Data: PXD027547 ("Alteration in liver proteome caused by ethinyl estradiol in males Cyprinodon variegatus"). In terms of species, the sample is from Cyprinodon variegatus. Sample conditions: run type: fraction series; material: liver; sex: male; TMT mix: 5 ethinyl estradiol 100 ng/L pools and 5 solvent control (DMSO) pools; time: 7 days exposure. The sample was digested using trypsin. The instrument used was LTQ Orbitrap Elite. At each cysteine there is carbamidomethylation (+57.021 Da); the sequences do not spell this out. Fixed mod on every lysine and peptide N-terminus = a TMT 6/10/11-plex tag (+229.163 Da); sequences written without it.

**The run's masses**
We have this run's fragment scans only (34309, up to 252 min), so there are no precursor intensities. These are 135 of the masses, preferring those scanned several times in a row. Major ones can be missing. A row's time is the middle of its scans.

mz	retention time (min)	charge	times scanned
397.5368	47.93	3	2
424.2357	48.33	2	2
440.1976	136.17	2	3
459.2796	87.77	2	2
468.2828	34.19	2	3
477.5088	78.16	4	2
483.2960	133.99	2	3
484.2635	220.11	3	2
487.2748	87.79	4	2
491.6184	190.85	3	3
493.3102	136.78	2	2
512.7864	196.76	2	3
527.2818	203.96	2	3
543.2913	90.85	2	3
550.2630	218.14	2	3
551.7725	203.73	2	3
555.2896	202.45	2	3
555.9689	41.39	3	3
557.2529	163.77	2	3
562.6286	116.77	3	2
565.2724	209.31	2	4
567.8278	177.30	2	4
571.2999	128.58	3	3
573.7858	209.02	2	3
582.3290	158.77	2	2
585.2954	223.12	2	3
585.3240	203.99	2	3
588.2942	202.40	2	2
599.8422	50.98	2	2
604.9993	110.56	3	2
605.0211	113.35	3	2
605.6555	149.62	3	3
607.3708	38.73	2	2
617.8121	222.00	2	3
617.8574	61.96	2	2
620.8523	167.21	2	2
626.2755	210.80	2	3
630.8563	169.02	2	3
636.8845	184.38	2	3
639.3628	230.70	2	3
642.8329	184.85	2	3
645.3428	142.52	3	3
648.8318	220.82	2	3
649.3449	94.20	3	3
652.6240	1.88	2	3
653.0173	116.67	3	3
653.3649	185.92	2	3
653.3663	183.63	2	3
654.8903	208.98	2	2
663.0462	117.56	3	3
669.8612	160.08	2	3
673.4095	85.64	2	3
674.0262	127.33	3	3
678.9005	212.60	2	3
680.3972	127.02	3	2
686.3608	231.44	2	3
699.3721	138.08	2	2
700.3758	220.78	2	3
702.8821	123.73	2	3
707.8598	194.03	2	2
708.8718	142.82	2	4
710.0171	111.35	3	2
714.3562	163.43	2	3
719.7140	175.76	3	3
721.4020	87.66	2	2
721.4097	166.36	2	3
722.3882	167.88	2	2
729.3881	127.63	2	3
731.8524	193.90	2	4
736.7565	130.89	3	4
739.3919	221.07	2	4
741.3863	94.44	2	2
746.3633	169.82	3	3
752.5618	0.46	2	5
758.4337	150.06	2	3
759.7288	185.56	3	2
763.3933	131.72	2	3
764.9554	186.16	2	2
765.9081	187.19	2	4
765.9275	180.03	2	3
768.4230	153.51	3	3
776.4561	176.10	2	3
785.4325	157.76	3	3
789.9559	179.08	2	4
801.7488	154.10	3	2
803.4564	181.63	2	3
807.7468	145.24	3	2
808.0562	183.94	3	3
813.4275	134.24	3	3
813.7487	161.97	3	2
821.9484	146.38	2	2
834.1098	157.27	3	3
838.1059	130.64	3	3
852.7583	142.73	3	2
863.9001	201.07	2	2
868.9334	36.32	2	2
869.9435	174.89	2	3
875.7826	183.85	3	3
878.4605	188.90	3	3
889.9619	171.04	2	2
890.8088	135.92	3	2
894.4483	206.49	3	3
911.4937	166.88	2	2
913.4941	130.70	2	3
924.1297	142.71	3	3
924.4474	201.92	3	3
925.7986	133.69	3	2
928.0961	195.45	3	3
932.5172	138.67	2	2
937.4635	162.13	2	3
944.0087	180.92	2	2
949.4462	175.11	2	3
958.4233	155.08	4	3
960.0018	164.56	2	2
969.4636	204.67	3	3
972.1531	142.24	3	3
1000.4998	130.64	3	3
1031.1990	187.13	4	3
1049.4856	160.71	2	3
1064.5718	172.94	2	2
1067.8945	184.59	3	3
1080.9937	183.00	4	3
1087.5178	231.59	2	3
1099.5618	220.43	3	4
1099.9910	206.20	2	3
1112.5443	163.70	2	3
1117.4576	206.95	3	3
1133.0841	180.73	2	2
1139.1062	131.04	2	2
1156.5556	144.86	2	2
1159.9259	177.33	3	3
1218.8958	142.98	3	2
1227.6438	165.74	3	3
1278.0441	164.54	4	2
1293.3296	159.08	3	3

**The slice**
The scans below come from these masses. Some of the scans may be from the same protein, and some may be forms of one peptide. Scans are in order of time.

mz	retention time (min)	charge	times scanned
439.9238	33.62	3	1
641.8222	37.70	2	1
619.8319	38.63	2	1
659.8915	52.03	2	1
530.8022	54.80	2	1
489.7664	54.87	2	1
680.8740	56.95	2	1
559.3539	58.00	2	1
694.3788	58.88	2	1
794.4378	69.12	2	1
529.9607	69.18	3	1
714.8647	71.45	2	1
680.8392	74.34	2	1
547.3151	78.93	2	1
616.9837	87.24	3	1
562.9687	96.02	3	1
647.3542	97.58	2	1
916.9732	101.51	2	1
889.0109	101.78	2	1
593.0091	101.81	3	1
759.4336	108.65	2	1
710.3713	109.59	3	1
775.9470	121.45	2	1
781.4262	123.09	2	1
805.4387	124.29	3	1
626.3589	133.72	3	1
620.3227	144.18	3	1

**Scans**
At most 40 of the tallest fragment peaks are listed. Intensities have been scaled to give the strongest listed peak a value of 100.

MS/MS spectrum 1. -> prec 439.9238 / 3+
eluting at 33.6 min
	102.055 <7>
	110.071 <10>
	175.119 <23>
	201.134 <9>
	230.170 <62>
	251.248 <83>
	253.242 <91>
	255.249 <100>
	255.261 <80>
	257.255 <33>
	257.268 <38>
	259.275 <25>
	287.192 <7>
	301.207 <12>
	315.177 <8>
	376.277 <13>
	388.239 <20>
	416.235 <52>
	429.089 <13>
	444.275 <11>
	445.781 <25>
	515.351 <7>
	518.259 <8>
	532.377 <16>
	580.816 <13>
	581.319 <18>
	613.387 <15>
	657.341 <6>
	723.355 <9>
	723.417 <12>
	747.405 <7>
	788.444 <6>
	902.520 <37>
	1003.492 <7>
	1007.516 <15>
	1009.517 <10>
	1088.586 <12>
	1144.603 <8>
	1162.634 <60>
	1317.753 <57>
Assigned peaks:
m/z 175.119: y1+
m/z 532.377: y2+
m/z 902.520: y6+
m/z 287.192: b1+
m/z 416.235: b2+
m/z 657.341: b5+
m/z 515.351: y2-NH3+
m/z 788.444: y5-NH3+
m/z 388.239: a2+
m/z 1317.753: p+
m/z 102.055: Imm-E
m/z 230.170: whole tag
Best match: GEPSGEKR
Confidence: very high, 99%

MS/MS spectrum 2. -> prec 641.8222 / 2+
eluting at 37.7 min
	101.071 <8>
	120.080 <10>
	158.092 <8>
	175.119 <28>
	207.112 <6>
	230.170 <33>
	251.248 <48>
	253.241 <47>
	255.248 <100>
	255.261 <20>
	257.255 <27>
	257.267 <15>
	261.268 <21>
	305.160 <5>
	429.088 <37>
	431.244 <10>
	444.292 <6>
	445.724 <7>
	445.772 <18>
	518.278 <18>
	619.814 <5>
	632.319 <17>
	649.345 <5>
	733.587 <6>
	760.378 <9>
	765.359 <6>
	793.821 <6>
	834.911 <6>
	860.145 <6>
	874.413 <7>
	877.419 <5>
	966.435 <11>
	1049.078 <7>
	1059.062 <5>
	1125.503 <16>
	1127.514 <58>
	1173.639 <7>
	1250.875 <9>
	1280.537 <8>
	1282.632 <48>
Assigned peaks:
m/z 175.119: y1+
m/z 765.359: y6+
m/z 966.435: y9+
m/z 431.244: b3+
m/z 518.278: b4+
m/z 632.319: b5+
m/z 760.378: b6+
m/z 874.413: b7+
m/z 158.092: y1-NH3+
m/z 305.160: y2-NH3+
m/z 1282.632: p+
m/z 101.071: Imm-Q
m/z 120.080: Imm-F
m/z 230.170: whole tag
Best match: SGGSNQNSFR
Confidence: very high, 99%

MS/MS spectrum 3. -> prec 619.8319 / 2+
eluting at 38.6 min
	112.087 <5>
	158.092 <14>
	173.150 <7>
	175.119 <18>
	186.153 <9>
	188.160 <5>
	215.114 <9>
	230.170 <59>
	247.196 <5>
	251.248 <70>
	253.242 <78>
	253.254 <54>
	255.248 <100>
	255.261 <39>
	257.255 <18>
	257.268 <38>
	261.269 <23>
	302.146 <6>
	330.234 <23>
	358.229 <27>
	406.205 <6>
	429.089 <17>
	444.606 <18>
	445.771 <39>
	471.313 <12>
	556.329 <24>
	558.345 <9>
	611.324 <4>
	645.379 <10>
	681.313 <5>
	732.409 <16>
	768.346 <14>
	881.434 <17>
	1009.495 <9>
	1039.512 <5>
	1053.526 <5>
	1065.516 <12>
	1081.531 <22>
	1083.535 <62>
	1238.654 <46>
Assigned peaks:
m/z 175.119: y1+
m/z 406.205: y4+
m/z 681.313: y7+
m/z 768.346: y8+
m/z 881.434: y9+
m/z 358.229: b1+
m/z 471.313: b2+
m/z 558.345: b3+
m/z 645.379: b4+
m/z 732.409: b5+
m/z 158.092: y1-NH3+
m/z 215.114: y2-NH3+
m/z 302.146: y3-NH3+
m/z 330.234: a1+
m/z 611.324: p-NH3++
m/z 1238.654: p+
m/z 112.087: Imm-R-NH3
m/z 230.170: whole tag
Best match: QLSSSTSSGR
Confidence: moderate, 75%
Lower-ranked matches: something else, very low, 25%

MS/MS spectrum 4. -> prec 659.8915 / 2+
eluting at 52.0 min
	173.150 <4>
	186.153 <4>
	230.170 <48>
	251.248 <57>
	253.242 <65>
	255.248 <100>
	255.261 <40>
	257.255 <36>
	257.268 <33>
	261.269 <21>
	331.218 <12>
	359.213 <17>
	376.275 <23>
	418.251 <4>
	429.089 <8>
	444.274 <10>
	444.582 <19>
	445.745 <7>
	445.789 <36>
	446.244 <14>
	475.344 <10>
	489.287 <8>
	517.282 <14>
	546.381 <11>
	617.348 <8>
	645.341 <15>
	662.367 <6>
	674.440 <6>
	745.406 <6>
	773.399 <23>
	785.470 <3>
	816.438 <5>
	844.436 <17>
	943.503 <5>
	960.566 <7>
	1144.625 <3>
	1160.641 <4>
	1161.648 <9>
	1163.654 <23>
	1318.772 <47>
Assigned peaks:
m/z 376.275: y1+
m/z 475.344: y2+
m/z 546.381: y3+
m/z 674.440: y4+
m/z 960.566: y7+
m/z 359.213: b1+
m/z 446.244: b2+
m/z 517.282: b3+
m/z 645.341: b4+
m/z 773.399: b5+
m/z 844.436: b6+
m/z 943.503: b7+
m/z 785.470: y5-NH3+
m/z 331.218: a1+
m/z 418.251: a2+
m/z 489.287: a3+
m/z 617.348: a4+
m/z 745.406: a5+
m/z 816.438: a6+
m/z 1318.772: p+
m/z 230.170: whole tag
Best match: ESAQQAVK
Confidence: very high, 99%

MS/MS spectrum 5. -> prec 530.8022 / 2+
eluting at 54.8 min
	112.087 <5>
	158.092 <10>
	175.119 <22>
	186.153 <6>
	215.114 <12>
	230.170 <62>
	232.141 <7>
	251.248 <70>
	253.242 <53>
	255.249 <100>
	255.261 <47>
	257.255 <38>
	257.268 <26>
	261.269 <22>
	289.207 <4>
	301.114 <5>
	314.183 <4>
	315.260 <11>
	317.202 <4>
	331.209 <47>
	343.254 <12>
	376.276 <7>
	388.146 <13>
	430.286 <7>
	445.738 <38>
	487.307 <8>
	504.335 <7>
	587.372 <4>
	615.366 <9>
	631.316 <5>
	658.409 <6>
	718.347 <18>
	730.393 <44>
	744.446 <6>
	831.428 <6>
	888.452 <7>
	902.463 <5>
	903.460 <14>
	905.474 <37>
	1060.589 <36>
Assigned peaks:
m/z 175.119: y1+
m/z 232.141: y2+
m/z 331.209: y3+
m/z 631.316: y6+
m/z 718.347: y7+
m/z 343.254: b1+
m/z 430.286: b2+
m/z 487.307: b3+
m/z 615.366: b4+
m/z 730.393: b5+
m/z 158.092: y1-NH3+
m/z 215.114: y2-NH3+
m/z 314.183: y3-NH3+
m/z 315.260: a1+
m/z 587.372: a4+
m/z 1060.589: p+
m/z 301.114: internal GQD
m/z 388.146: internal SGQD
m/z 112.087: Imm-R-NH3
m/z 230.170: whole tag
Best match: ISGQDVGR
Confidence: very high, 99%

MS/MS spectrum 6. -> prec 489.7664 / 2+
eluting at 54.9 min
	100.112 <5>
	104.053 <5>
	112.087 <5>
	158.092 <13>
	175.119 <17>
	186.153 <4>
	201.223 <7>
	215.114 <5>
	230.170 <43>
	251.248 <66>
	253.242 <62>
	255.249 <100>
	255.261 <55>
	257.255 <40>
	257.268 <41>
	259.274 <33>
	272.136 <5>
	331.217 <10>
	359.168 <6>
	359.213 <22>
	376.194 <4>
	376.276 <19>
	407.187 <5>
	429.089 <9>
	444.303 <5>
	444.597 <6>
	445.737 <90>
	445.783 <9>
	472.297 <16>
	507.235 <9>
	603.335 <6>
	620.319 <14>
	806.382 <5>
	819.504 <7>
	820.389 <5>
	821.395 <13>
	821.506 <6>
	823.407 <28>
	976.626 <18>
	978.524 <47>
Assigned peaks:
m/z 175.119: y1+
m/z 376.194: y4+
m/z 507.235: y5+
m/z 620.319: y6+
m/z 359.213: b1+
m/z 472.297: b2+
m/z 603.335: b3+
m/z 158.092: y1-NH3+
m/z 215.114: y2-NH3+
m/z 272.136: y3-NH3+
m/z 359.168: y4-NH3+
m/z 331.217: a1+
m/z 444.303: a2+
m/z 978.524: p+
m/z 104.053: Imm-M
m/z 112.087: Imm-R-NH3
m/z 230.170: whole tag
Best match: EIMSGGR
Confidence: very high, 98%

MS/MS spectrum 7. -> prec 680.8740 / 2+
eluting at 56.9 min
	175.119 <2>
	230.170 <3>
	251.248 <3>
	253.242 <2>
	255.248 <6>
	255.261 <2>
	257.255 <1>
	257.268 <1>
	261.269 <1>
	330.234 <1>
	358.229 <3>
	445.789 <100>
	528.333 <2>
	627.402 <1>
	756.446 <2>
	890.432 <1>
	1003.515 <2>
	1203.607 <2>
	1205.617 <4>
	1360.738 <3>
Assigned peaks:
m/z 175.119: y1+
m/z 890.432: y8+
m/z 1003.515: y9+
m/z 358.229: b1+
m/z 528.333: b3+
m/z 627.402: b4+
m/z 756.446: b5+
m/z 330.234: a1+
m/z 1360.738: p+
m/z 230.170: whole tag
Best match: QLGVENTSQR
Confidence: high, 90%

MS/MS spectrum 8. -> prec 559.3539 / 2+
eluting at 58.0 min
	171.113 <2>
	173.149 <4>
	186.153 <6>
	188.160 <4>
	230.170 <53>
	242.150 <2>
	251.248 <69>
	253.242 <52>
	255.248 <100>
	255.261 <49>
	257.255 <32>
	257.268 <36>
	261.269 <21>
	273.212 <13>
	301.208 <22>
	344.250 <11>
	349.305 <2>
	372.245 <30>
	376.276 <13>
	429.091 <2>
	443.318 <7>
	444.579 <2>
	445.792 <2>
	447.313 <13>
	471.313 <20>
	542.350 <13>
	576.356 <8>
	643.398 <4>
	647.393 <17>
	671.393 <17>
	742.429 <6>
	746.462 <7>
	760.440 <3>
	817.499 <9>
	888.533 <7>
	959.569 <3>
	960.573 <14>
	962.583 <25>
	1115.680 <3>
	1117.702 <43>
Assigned peaks:
m/z 376.276: y1+
m/z 447.313: y2+
m/z 576.356: y3+
m/z 647.393: y4+
m/z 746.462: y5+
m/z 817.499: y6+
m/z 301.208: b1+
m/z 372.245: b2+
m/z 471.313: b3+
m/z 542.350: b4+
m/z 671.393: b5+
m/z 742.429: b6+
m/z 273.212: a1+
m/z 344.250: a2+
m/z 443.318: a3+
m/z 643.398: a5+
m/z 1117.702: p+
m/z 242.150: internal AVA
m/z 230.170: whole tag
Best match: AAVAEAK
Confidence: very high, 99%

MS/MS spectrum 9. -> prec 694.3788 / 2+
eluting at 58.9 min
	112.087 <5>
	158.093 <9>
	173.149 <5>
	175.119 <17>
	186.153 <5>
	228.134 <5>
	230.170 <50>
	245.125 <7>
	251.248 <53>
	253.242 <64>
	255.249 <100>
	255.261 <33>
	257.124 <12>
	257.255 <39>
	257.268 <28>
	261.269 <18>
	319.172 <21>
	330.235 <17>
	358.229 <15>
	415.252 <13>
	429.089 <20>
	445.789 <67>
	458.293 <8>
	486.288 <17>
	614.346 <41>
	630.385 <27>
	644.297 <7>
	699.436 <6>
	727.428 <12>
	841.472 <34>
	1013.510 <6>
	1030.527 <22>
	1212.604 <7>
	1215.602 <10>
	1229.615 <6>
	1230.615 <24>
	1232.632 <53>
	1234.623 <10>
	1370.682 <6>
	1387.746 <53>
Assigned peaks:
m/z 175.119: y1+
m/z 319.172: y3+
m/z 1030.527: y10+
m/z 358.229: b1+
m/z 415.252: b2+
m/z 486.288: b3+
m/z 614.346: b4+
m/z 727.428: b5+
m/z 841.472: b6+
m/z 158.093: y1-NH3+
m/z 245.125: y2-NH3+
m/z 644.297: y6-NH3+
m/z 330.235: a1+
m/z 458.293: a3+
m/z 699.436: a5+
m/z 1387.746: p+
m/z 257.124: internal GAQ
m/z 112.087: Imm-R-NH3
m/z 230.170: whole tag
Best match: QGAQINVEGSR
Confidence: very high, 99%

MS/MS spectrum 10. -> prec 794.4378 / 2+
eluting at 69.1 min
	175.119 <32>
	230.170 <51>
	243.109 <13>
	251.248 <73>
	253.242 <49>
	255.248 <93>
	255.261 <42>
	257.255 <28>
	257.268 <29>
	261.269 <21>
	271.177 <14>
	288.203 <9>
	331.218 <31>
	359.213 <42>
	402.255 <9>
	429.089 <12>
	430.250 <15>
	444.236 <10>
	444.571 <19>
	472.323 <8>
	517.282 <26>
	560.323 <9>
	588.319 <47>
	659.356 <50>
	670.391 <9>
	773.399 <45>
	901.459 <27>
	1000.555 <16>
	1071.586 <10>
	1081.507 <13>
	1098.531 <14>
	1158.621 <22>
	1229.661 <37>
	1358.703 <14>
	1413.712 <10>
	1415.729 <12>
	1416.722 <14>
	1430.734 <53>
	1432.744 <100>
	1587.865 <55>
Assigned peaks:
m/z 175.119: y1+
m/z 288.203: y2+
m/z 472.323: y4+
m/z 1000.555: y9+
m/z 1071.586: y10+
m/z 1158.621: y11+
m/z 1229.661: y12+
m/z 359.213: b1+
m/z 430.250: b2+
m/z 517.282: b3+
m/z 588.319: b4+
m/z 659.356: b5+
m/z 773.399: b6+
m/z 901.459: b7+
m/z 271.177: y2-NH3+
m/z 670.391: y6-NH3+
m/z 1098.531: b9-H2O+
m/z 331.218: a1+
m/z 402.255: a2+
m/z 560.323: a4+
m/z 1587.865: p+
m/z 230.170: whole tag
Best match: EASAANQNTALIR
Confidence: very high, 99%

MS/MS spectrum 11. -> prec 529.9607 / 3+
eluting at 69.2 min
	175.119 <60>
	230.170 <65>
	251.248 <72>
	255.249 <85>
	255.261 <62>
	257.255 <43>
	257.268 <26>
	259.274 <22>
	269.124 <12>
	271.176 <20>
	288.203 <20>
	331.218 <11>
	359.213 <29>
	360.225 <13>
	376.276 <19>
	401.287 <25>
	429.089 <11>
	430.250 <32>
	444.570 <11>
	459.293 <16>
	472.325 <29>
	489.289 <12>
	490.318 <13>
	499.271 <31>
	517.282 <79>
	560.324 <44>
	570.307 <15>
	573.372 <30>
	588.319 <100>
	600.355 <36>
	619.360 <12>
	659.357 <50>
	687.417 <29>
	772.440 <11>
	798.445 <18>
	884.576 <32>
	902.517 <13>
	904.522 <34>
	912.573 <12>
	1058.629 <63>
Same neutral mass as scan 10, at another charge and at about the same time. Shared peaks include that scan's b1+, b2+, b3+, b4+, b5+, y1+, y2+ and y4+.
Assigned peaks:
m/z 175.119: y1+
m/z 288.203: y2+
m/z 401.287: y3+
m/z 472.325: y4+
m/z 573.372: y5+
m/z 687.417: y6+
m/z 359.213: b1+
m/z 430.250: b2+
m/z 517.282: b3+
m/z 588.319: b4+
m/z 659.357: b5+
m/z 271.176: y2-NH3+
m/z 798.445: y7-NH3+
m/z 499.271: b3-H2O+
m/z 570.307: b4-H2O+
m/z 331.218: a1+
m/z 489.289: a3+
m/z 560.324: a4+
m/z 230.170: whole tag
Best match: EASAANQNTALIR
Confidence: very high, 99%

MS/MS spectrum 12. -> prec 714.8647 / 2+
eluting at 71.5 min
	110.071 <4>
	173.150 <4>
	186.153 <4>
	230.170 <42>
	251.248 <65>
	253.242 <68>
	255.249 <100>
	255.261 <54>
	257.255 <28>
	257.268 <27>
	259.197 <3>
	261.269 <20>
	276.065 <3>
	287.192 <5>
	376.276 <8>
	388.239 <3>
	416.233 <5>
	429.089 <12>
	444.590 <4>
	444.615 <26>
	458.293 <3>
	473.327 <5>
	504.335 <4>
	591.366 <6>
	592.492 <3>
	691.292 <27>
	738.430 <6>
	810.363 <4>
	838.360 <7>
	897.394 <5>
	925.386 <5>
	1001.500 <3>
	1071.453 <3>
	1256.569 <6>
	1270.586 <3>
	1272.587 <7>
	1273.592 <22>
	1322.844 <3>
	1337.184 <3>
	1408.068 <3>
Assigned peaks:
m/z 376.276: y1+
m/z 504.335: y2+
m/z 591.366: y3+
m/z 738.430: y4+
m/z 287.192: b1+
m/z 416.233: b2+
m/z 691.292: b4+
m/z 838.360: b5+
m/z 925.386: b6+
m/z 259.197: a1+
m/z 388.239: a2+
m/z 810.363: a5+
m/z 897.394: a6+
m/z 230.170: whole tag
Best match: GECDFSQK
Confidence: high, 90%

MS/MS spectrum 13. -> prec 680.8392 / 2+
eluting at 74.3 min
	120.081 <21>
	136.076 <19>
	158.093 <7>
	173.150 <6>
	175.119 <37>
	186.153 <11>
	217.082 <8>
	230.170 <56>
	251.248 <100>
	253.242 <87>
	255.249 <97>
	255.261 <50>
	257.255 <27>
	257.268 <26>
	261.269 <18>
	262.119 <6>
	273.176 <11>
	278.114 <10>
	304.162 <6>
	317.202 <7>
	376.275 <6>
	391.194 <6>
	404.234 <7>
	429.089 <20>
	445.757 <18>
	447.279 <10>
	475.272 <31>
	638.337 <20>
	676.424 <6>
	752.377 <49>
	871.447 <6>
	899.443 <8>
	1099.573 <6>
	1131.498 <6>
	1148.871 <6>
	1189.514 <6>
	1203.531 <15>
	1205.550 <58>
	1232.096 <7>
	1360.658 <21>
Assigned peaks:
m/z 175.119: y1+
m/z 304.162: y2+
m/z 391.194: y3+
m/z 317.202: b1+
m/z 404.234: b2+
m/z 475.272: b3+
m/z 638.337: b4+
m/z 752.377: b5+
m/z 899.443: b6+
m/z 158.093: y1-NH3+
m/z 447.279: a3+
m/z 871.447: a6+
m/z 120.081: Imm-F
m/z 136.076: Imm-Y
m/z 230.170: whole tag
Best match: SSAYNFASER
Confidence: very high, 99%

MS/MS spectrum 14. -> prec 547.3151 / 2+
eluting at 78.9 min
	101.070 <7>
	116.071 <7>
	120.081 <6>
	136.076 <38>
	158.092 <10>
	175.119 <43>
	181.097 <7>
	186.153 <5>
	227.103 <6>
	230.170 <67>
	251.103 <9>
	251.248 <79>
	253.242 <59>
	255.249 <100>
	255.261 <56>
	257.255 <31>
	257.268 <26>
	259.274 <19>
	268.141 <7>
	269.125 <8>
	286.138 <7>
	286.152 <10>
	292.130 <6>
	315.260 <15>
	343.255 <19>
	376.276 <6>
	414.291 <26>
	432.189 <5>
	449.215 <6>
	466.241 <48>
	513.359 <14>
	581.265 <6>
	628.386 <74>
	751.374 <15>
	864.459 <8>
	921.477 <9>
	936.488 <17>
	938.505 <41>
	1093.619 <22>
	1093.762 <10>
Assigned peaks:
m/z 175.119: y1+
m/z 466.241: y3+
m/z 581.265: y4+
m/z 751.374: y6+
m/z 343.255: b1+
m/z 414.291: b2+
m/z 513.359: b3+
m/z 628.386: b4+
m/z 158.092: y1-NH3+
m/z 286.152: y2-NH3+
m/z 449.215: y3-NH3+
m/z 315.260: a1+
m/z 1093.619: p+
m/z 286.138: internal AVD
m/z 101.070: Imm-Q
m/z 136.076: Imm-Y
m/z 230.170: whole tag
Best match: LAVDYQR
Confidence: very high, 98%

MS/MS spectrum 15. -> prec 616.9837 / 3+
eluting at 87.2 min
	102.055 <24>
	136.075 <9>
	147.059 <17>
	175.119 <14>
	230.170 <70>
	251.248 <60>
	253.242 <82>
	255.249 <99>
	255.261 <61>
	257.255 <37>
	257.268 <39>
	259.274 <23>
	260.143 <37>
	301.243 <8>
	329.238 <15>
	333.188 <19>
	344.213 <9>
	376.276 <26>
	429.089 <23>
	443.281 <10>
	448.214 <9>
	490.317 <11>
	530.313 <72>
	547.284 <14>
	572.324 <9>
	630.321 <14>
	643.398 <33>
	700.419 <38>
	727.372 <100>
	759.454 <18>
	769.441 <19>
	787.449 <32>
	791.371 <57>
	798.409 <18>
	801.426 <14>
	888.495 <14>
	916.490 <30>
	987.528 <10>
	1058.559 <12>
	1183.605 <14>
Assigned peaks:
m/z 175.119: y1+
m/z 333.188: y3+
m/z 448.214: y4+
m/z 547.284: y5+
m/z 791.371: y7+
m/z 329.238: b1+
m/z 530.313: b4+
m/z 643.398: b5+
m/z 700.419: b6+
m/z 787.449: b7+
m/z 916.490: b8+
m/z 987.528: b9+
m/z 1058.559: b10+
m/z 630.321: y6-CH4SO+
m/z 727.372: y7-CH4SO+
m/z 798.409: y8-CH4SO+
m/z 769.441: b7-H2O+
m/z 301.243: a1+
m/z 759.454: a7+
m/z 888.495: a8+
m/z 102.055: Imm-E
m/z 230.170: whole tag
Best match: VGSGLGSEAAPM(+15.99)VDSAR
Confidence: low, 40%
Lower-ranked matches: VGSGLGSEAAP(+15.99)MVDSAR, very low, 30%; something else, very low, 30%
Same sequence; the site is what is uncertain.

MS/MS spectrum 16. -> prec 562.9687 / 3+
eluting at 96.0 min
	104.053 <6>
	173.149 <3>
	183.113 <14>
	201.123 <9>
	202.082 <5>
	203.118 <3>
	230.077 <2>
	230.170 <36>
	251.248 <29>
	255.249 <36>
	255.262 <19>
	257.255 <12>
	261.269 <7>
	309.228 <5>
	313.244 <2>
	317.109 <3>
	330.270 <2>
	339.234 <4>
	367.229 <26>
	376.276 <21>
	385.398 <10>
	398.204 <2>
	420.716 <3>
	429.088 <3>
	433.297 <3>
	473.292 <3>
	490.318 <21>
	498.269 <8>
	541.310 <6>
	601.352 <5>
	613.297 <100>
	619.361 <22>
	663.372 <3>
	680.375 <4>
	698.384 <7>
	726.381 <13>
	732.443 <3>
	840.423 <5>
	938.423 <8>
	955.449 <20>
Assigned peaks:
m/z 376.276: y1+
m/z 490.318: y2+
m/z 619.361: y3+
m/z 732.443: y4+
m/z 367.229: b1+
m/z 498.269: b2+
m/z 613.297: b3+
m/z 726.381: b4+
m/z 840.423: b5+
m/z 420.716: b5++
m/z 955.449: b6+
m/z 473.292: y2-NH3+
m/z 601.352: y3-H2O+
m/z 938.423: b6-NH3+
m/z 339.234: a1+
m/z 698.384: a4+
m/z 202.082: internal ND-CO
m/z 230.077: internal ND
m/z 104.053: Imm-M
m/z 230.170: whole tag
Best match: HMDLNDLENK
Confidence: very high, 99%

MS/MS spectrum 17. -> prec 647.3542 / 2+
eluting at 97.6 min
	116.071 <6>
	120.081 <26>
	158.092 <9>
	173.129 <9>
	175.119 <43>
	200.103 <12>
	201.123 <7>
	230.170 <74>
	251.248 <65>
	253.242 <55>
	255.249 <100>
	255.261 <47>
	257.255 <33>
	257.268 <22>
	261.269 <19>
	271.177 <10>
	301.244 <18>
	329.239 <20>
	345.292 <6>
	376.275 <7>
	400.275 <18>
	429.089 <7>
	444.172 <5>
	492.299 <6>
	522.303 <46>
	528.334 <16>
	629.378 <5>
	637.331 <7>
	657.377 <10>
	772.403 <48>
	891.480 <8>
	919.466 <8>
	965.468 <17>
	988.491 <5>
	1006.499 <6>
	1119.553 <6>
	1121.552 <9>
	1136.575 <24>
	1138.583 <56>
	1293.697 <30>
Assigned peaks:
m/z 175.119: y1+
m/z 522.303: y4+
m/z 637.331: y5+
m/z 965.468: y8+
m/z 329.239: b1+
m/z 400.275: b2+
m/z 528.334: b3+
m/z 657.377: b4+
m/z 772.403: b5+
m/z 919.466: b6+
m/z 1006.499: b7+
m/z 158.092: y1-NH3+
m/z 271.177: y2-NH3+
m/z 988.491: b7-H2O+
m/z 301.244: a1+
m/z 629.378: a4+
m/z 891.480: a6+
m/z 1293.697: p+
m/z 444.172: internal AQED
m/z 120.081: Imm-F
m/z 230.170: whole tag
Best match: VAQEDFSLR
Confidence: very high, 99%

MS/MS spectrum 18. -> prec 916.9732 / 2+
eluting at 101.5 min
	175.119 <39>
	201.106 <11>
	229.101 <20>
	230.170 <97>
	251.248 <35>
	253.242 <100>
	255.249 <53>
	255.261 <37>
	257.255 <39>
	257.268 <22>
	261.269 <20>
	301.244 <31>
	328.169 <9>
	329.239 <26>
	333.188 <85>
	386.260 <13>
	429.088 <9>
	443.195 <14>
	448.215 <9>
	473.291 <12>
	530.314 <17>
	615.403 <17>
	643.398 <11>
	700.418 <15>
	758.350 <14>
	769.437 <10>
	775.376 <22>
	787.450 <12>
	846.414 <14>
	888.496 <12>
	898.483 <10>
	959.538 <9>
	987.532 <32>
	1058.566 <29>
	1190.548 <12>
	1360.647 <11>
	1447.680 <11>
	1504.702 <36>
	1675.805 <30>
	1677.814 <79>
Assigned peaks:
m/z 175.119: y1+
m/z 333.188: y3+
m/z 448.215: y4+
m/z 775.376: y7+
m/z 846.414: y8+
m/z 1190.548: y12+
m/z 1360.647: y14+
m/z 1447.680: y15+
m/z 1504.702: y16+
m/z 329.239: b1+
m/z 386.260: b2+
m/z 473.291: b3+
m/z 530.314: b4+
m/z 643.398: b5+
m/z 700.418: b6+
m/z 787.450: b7+
m/z 987.532: b9+
m/z 1058.566: b10+
m/z 758.350: y7-NH3+
m/z 769.437: b7-H2O+
m/z 898.483: b8-H2O+
m/z 301.244: a1+
m/z 615.403: a5+
m/z 959.538: a9+
m/z 201.106: internal PM-CO
m/z 229.101: internal PM
m/z 328.169: internal PMV
m/z 443.195: internal PMVD
m/z 230.170: whole tag
Best match: VGSGLGSEAAPMVDSAR
Confidence: moderate, 75%
Lower-ranked matches: something else, very low, 25%

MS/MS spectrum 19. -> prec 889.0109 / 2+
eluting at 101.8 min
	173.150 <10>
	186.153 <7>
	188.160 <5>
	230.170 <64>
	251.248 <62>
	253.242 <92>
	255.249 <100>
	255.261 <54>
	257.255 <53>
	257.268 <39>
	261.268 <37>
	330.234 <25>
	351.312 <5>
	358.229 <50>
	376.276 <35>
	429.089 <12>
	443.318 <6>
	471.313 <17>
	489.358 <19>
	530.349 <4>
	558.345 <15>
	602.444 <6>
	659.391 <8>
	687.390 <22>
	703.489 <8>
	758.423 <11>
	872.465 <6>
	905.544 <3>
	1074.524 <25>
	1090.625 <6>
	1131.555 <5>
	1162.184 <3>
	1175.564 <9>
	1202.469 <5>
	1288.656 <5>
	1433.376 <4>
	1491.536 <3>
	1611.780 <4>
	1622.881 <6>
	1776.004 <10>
Assigned peaks:
m/z 376.276: y1+
m/z 489.358: y2+
m/z 602.444: y3+
m/z 703.489: y4+
m/z 905.544: y6+
m/z 1090.625: y8+
m/z 358.229: b1+
m/z 471.313: b2+
m/z 558.345: b3+
m/z 687.390: b4+
m/z 758.423: b5+
m/z 872.465: b6+
m/z 1074.524: b8+
m/z 1175.564: b9+
m/z 1288.656: b10+
m/z 330.234: a1+
m/z 443.318: a2+
m/z 530.349: a3+
m/z 659.391: a4+
m/z 230.170: whole tag
Best match: QLSEANSDTILK
Confidence: very high, 99%

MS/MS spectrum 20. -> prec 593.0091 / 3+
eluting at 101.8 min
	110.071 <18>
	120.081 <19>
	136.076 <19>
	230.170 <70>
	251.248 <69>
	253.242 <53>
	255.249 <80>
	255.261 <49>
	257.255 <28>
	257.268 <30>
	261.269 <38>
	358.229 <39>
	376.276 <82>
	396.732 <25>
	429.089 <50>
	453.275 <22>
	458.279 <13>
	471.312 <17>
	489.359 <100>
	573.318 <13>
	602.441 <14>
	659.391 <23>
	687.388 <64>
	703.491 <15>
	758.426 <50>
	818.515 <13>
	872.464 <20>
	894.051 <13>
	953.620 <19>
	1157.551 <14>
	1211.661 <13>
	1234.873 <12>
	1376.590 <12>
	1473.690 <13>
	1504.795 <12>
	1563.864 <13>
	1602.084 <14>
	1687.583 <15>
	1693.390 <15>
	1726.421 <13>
Same neutral mass as scan 19, at another charge and at about the same time. Shared peaks include scan 19's b2+, b4+, b5+, b6+, y1+, y2+, y3+ and y4+.
Assigned peaks:
m/z 376.276: y1+
m/z 489.359: y2+
m/z 602.441: y3+
m/z 703.491: y4+
m/z 818.515: y5+
m/z 453.275: y6++
m/z 358.229: b1+
m/z 471.312: b2+
m/z 687.388: b4+
m/z 758.426: b5+
m/z 872.464: b6+
m/z 1157.551: b9-H2O+
m/z 659.391: a4+
m/z 230.170: whole tag
Best match: QLSEANSDTILK
Confidence: very high, 99%

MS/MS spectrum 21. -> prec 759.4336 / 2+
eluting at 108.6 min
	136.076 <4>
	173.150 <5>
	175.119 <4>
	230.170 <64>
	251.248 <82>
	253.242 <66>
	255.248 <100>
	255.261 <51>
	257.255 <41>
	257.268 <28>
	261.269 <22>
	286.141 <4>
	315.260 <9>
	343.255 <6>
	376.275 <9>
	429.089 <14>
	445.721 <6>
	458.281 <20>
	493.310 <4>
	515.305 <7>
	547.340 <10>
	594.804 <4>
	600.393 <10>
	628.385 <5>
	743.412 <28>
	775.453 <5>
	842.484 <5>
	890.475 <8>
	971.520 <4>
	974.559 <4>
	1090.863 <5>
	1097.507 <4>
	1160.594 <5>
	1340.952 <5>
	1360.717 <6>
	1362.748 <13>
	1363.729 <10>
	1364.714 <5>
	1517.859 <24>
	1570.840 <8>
Assigned peaks:
m/z 376.275: y1+
m/z 547.340: y3+
m/z 775.453: y5+
m/z 890.475: y6+
m/z 343.255: b1+
m/z 458.281: b2+
m/z 515.305: b3+
m/z 628.385: b4+
m/z 743.412: b5+
m/z 842.484: b6+
m/z 971.520: b7+
m/z 315.260: a1+
m/z 600.393: a4+
m/z 1517.859: p+
m/z 230.170: whole tag
Best match: LDGIDVEGNK
Confidence: very high, 99%

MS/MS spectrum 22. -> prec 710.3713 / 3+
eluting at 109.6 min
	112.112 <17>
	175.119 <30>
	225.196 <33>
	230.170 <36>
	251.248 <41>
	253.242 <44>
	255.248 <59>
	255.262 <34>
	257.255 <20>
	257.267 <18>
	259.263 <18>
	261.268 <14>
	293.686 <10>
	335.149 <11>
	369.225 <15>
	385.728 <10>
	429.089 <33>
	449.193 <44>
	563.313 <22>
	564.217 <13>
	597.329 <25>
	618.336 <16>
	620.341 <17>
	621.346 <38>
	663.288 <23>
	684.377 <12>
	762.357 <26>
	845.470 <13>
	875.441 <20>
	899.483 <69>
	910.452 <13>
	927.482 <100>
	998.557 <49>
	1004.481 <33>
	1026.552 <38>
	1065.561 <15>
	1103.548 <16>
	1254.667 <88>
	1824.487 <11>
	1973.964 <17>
Assigned peaks:
m/z 175.119: y1+
m/z 335.149: y2+
m/z 449.193: y3+
m/z 564.217: y4+
m/z 663.288: y5+
m/z 762.357: y6+
m/z 875.441: y7+
m/z 1004.481: y8+
m/z 1103.548: y9+
m/z 927.482: b6+
m/z 1026.552: b7+
m/z 563.313: b8++
m/z 1254.667: b9+
m/z 684.377: b10++
m/z 597.329: b3-NH3+
m/z 910.452: b6-NH3+
m/z 899.483: a6+
m/z 998.557: a7+
m/z 230.170: whole tag
Best match: NRNPSEVVELVVDNCR
Confidence: very high, 99%

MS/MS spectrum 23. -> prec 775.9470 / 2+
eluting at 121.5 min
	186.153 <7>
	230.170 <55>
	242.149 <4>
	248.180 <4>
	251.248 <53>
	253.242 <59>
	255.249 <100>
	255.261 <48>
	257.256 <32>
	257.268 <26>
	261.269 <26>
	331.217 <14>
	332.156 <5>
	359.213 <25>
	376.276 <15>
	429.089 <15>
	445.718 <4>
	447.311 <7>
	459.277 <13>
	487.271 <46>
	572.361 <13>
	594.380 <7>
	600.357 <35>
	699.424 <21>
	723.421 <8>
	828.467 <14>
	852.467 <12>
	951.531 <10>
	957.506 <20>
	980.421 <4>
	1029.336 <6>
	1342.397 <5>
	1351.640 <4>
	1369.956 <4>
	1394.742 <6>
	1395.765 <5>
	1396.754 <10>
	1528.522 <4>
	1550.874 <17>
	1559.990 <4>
Assigned peaks:
m/z 376.276: y1+
m/z 447.311: y2+
m/z 594.380: y3+
m/z 723.421: y4+
m/z 852.467: y5+
m/z 951.531: y6+
m/z 359.213: b1+
m/z 487.271: b2+
m/z 600.357: b3+
m/z 699.424: b4+
m/z 828.467: b5+
m/z 957.506: b6+
m/z 331.217: a1+
m/z 459.277: a2+
m/z 572.361: a3+
m/z 1550.874: p+
m/z 230.170: whole tag
Best match: EQIVEEFAK
Confidence: very high, 99%

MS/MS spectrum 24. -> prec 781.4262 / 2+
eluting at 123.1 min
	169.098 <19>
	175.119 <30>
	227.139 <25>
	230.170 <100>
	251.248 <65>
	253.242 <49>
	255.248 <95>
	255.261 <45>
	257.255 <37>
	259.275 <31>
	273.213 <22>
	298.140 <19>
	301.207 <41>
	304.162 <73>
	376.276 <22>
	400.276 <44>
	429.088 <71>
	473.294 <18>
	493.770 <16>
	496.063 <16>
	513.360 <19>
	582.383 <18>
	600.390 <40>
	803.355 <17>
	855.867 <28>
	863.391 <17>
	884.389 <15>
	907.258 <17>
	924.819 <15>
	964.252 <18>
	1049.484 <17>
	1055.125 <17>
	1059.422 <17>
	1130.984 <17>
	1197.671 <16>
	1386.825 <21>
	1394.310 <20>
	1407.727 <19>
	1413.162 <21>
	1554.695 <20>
Assigned peaks:
m/z 175.119: y1+
m/z 304.162: y2+
m/z 863.391: y7+
m/z 1049.484: y9+
m/z 301.207: b1+
m/z 400.276: b2+
m/z 513.360: b3+
m/z 600.390: b4+
m/z 582.383: b4-H2O+
m/z 273.213: a1+
m/z 298.140: internal PAE
m/z 230.170: whole tag
Best match: AVISVPAEFDER
Confidence: very high, 99%

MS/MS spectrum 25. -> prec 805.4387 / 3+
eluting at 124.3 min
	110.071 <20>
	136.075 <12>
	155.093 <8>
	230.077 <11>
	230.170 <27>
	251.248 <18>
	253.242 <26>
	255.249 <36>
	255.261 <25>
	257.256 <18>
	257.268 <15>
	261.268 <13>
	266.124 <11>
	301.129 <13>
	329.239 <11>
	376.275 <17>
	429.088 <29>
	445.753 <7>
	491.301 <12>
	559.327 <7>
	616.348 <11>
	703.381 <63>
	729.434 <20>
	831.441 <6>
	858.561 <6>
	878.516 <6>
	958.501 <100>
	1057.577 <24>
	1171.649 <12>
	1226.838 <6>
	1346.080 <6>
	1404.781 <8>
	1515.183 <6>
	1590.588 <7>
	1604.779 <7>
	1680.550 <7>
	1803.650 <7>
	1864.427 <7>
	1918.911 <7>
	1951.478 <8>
Assigned peaks:
m/z 376.275: y1+
m/z 491.301: y2+
m/z 703.381: y4+
m/z 831.441: y5+
m/z 329.239: b1+
m/z 559.327: b3+
m/z 616.348: b4+
m/z 729.434: b5+
m/z 958.501: b7+
m/z 1057.577: b8+
m/z 230.077: internal ND
m/z 266.124: internal HQ
m/z 301.129: internal YH
m/z 110.071: Imm-H
m/z 136.075: Imm-Y
m/z 230.170: whole tag
Best match: VTEGLNDVILYHQPDDK
Confidence: very high, 99%

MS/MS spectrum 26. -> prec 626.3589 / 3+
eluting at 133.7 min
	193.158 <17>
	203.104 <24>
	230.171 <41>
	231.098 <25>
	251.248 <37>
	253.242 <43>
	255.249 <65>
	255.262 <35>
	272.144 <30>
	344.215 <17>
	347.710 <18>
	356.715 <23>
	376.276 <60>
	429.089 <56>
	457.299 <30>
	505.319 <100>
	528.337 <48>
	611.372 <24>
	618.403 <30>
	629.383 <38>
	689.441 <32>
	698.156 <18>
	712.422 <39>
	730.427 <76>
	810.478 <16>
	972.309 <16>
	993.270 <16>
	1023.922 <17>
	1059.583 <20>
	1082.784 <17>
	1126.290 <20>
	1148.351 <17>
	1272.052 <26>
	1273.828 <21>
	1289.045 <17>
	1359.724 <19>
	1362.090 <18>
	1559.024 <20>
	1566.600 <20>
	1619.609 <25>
Assigned peaks:
m/z 376.276: y1+
m/z 505.319: y2+
m/z 618.403: y3+
m/z 689.441: y4+
m/z 344.215: b1+
m/z 457.299: b2+
m/z 528.337: b3+
m/z 629.383: b4+
m/z 730.427: b5+
m/z 1059.583: b8+
m/z 611.372: b4-H2O+
m/z 712.422: b5-H2O+
m/z 203.104: internal TT
m/z 231.098: internal TE
m/z 230.171: whole tag
Best match: NLATTVTEEALEK
Confidence: very high, 99%

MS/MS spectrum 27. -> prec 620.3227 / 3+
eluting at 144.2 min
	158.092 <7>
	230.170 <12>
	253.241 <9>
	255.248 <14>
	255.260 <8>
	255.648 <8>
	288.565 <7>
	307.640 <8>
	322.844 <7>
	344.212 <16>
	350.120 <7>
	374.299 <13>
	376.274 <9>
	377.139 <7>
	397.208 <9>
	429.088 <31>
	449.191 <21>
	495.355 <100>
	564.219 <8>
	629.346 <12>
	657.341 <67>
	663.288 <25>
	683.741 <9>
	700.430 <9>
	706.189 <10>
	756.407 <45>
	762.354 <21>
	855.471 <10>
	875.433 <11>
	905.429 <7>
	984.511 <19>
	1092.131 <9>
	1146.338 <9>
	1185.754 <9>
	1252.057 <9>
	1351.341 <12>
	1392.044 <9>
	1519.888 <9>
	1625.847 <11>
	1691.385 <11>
Against scan 22, this peptide measures about 270.15 Da lighter. Recurring here: that scan's y3+, y4+, y5+, y6+ and y7+. Shifted by that mass: that scan's b6+ to 657.341 (b4+ here), b7+ to 756.407 (b5+ here), b9+ to 984.511 (b7+ here).
Assigned peaks:
m/z 449.191: y3+
m/z 564.219: y4+
m/z 663.288: y5+
m/z 762.354: y6+
m/z 875.433: y7+
m/z 344.212: b1+
m/z 657.341: b4+
m/z 756.407: b5+
m/z 855.471: b6+
m/z 984.511: b7+
m/z 158.092: y1-NH3+
m/z 629.346: a4+
m/z 230.170: whole tag
Best match: NPSEVVELVVDNCR
Confidence: very high, 99%

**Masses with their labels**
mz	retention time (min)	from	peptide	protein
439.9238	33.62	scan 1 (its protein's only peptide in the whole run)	GEPSGEKR	Zgc:162944 (A0A3Q2GQL0) (rests on one peptide)
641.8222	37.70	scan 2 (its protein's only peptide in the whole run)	SGGSNQNSFR	Bri3 binding protein (A0A3Q2GFZ2) (rests on one peptide)
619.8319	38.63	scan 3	QLSSSTSSGR (uncertain)	-
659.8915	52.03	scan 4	ESAQQAVK	Synaptotagmin binding, cytoplasmic RNA interacting protein, like (A0A3Q2G3H2)
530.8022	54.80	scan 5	ISGQDVGR	2-oxoadipate dehydrogenase complex component E1 (A0A3Q2CPD6)
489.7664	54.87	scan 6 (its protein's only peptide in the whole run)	EIMSGGR	Eukaryotic translation initiation factor 4 gamma, 1a (A0A3Q2GB81) (rests on one peptide)
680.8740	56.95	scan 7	QLGVENTSQR	2-oxoadipate dehydrogenase complex component E1 (A0A3Q2CPD6)
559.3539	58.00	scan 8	AAVAEAK	2-amino-3-ketobutyrate coenzyme A ligase, mitochondrial (A0A3Q2C8Y7)
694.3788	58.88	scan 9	QGAQINVEGSR	2-amino-3-ketobutyrate coenzyme A ligase, mitochondrial (A0A3Q2C8Y7)
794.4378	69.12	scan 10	EASAANQNTALIR	2-oxoadipate dehydrogenase complex component E1 (A0A3Q2CPD6)
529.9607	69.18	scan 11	EASAANQNTALIR	2-oxoadipate dehydrogenase complex component E1 (A0A3Q2CPD6)
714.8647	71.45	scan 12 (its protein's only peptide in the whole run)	GECDFSQK	Signal peptide peptidase like 2A (A0A3Q2D4S8) (rests on one peptide)
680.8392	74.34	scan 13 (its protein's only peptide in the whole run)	SSAYNFASER	Perforin-1-like (A0A3Q2E3W9) (rests on one peptide)
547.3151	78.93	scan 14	LAVDYQR	2-oxoadipate dehydrogenase complex component E1 (A0A3Q2CPD6)
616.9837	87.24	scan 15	VGSGLGSEAAPM(+15.99)VDSAR (only a guess)	-
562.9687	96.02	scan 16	HMDLNDLENK	2-amino-3-ketobutyrate coenzyme A ligase, mitochondrial (A0A3Q2C8Y7)
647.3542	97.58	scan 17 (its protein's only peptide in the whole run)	VAQEDFSLR	Cytochrome P450, family 7, subfamily B, polypeptide 1 (A0A3Q2DRL7) (rests on one peptide)
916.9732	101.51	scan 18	VGSGLGSEAAPMVDSAR (uncertain)	-
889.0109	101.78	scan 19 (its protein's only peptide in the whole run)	QLSEANSDTILK	ATP synthase F(0) complex subunit e, mitochondrial (A0A3Q2D0U3) (rests on one peptide)
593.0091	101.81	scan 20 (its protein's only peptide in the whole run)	QLSEANSDTILK	ATP synthase F(0) complex subunit e, mitochondrial (A0A3Q2D0U3) (rests on one peptide)
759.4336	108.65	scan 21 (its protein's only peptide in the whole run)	LDGIDVEGNK	Spliceosome associated factor 3, U4/U6 recycling protein (A0A3Q2DJ75) (rests on one peptide)
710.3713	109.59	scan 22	NRNPSEVVELVVDNCR	Acidic leucine-rich nuclear phosphoprotein 32 family member (A0A3Q2DNI0)
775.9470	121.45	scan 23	EQIVEEFAK	Synaptotagmin binding, cytoplasmic RNA interacting protein, like (A0A3Q2G3H2)
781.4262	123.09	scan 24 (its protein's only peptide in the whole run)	AVISVPAEFDER	Heat shock 70 kDa protein 13 (A0A3Q2DBG4) (rests on one peptide)
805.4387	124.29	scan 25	VTEGLNDVILYHQPDDK	Synaptotagmin binding, cytoplasmic RNA interacting protein, like (A0A3Q2G3H2)
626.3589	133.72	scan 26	NLATTVTEEALEK	Synaptotagmin binding, cytoplasmic RNA interacting protein, like (A0A3Q2G3H2)
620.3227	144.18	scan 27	NPSEVVELVVDNCR	Acidic leucine-rich nuclear phosphoprotein 32 family member (A0A3Q2DNI0)

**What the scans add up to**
- Scans 4, 23, 25 and 26: 4 peptides of Synaptotagmin binding, cytoplasmic RNA interacting protein, like (A0A3Q2G3H2). These scans cover residues 214-221, 257-282 and 344-356 of its 542 residues.
- Scans 5, 7, 10, 11 and 14: 4 peptides of 2-oxoadipate dehydrogenase complex component E1 (A0A3Q2CPD6). These scans cover residues 40-49, 416-422, 596-603 and 826-838 of its 923 residues.
- Scans 8, 9 and 16: 3 peptides of 2-amino-3-ketobutyrate coenzyme A ligase, mitochondrial (A0A3Q2C8Y7). These scans cover residues 30-36, 62-72 and 186-195 of its 427 residues.
- Scans 22 and 27: 2 peptides of Acidic leucine-rich nuclear phosphoprotein 32 family member (A0A3Q2DNI0). These scans cover residues 13-28 of its 275 residues.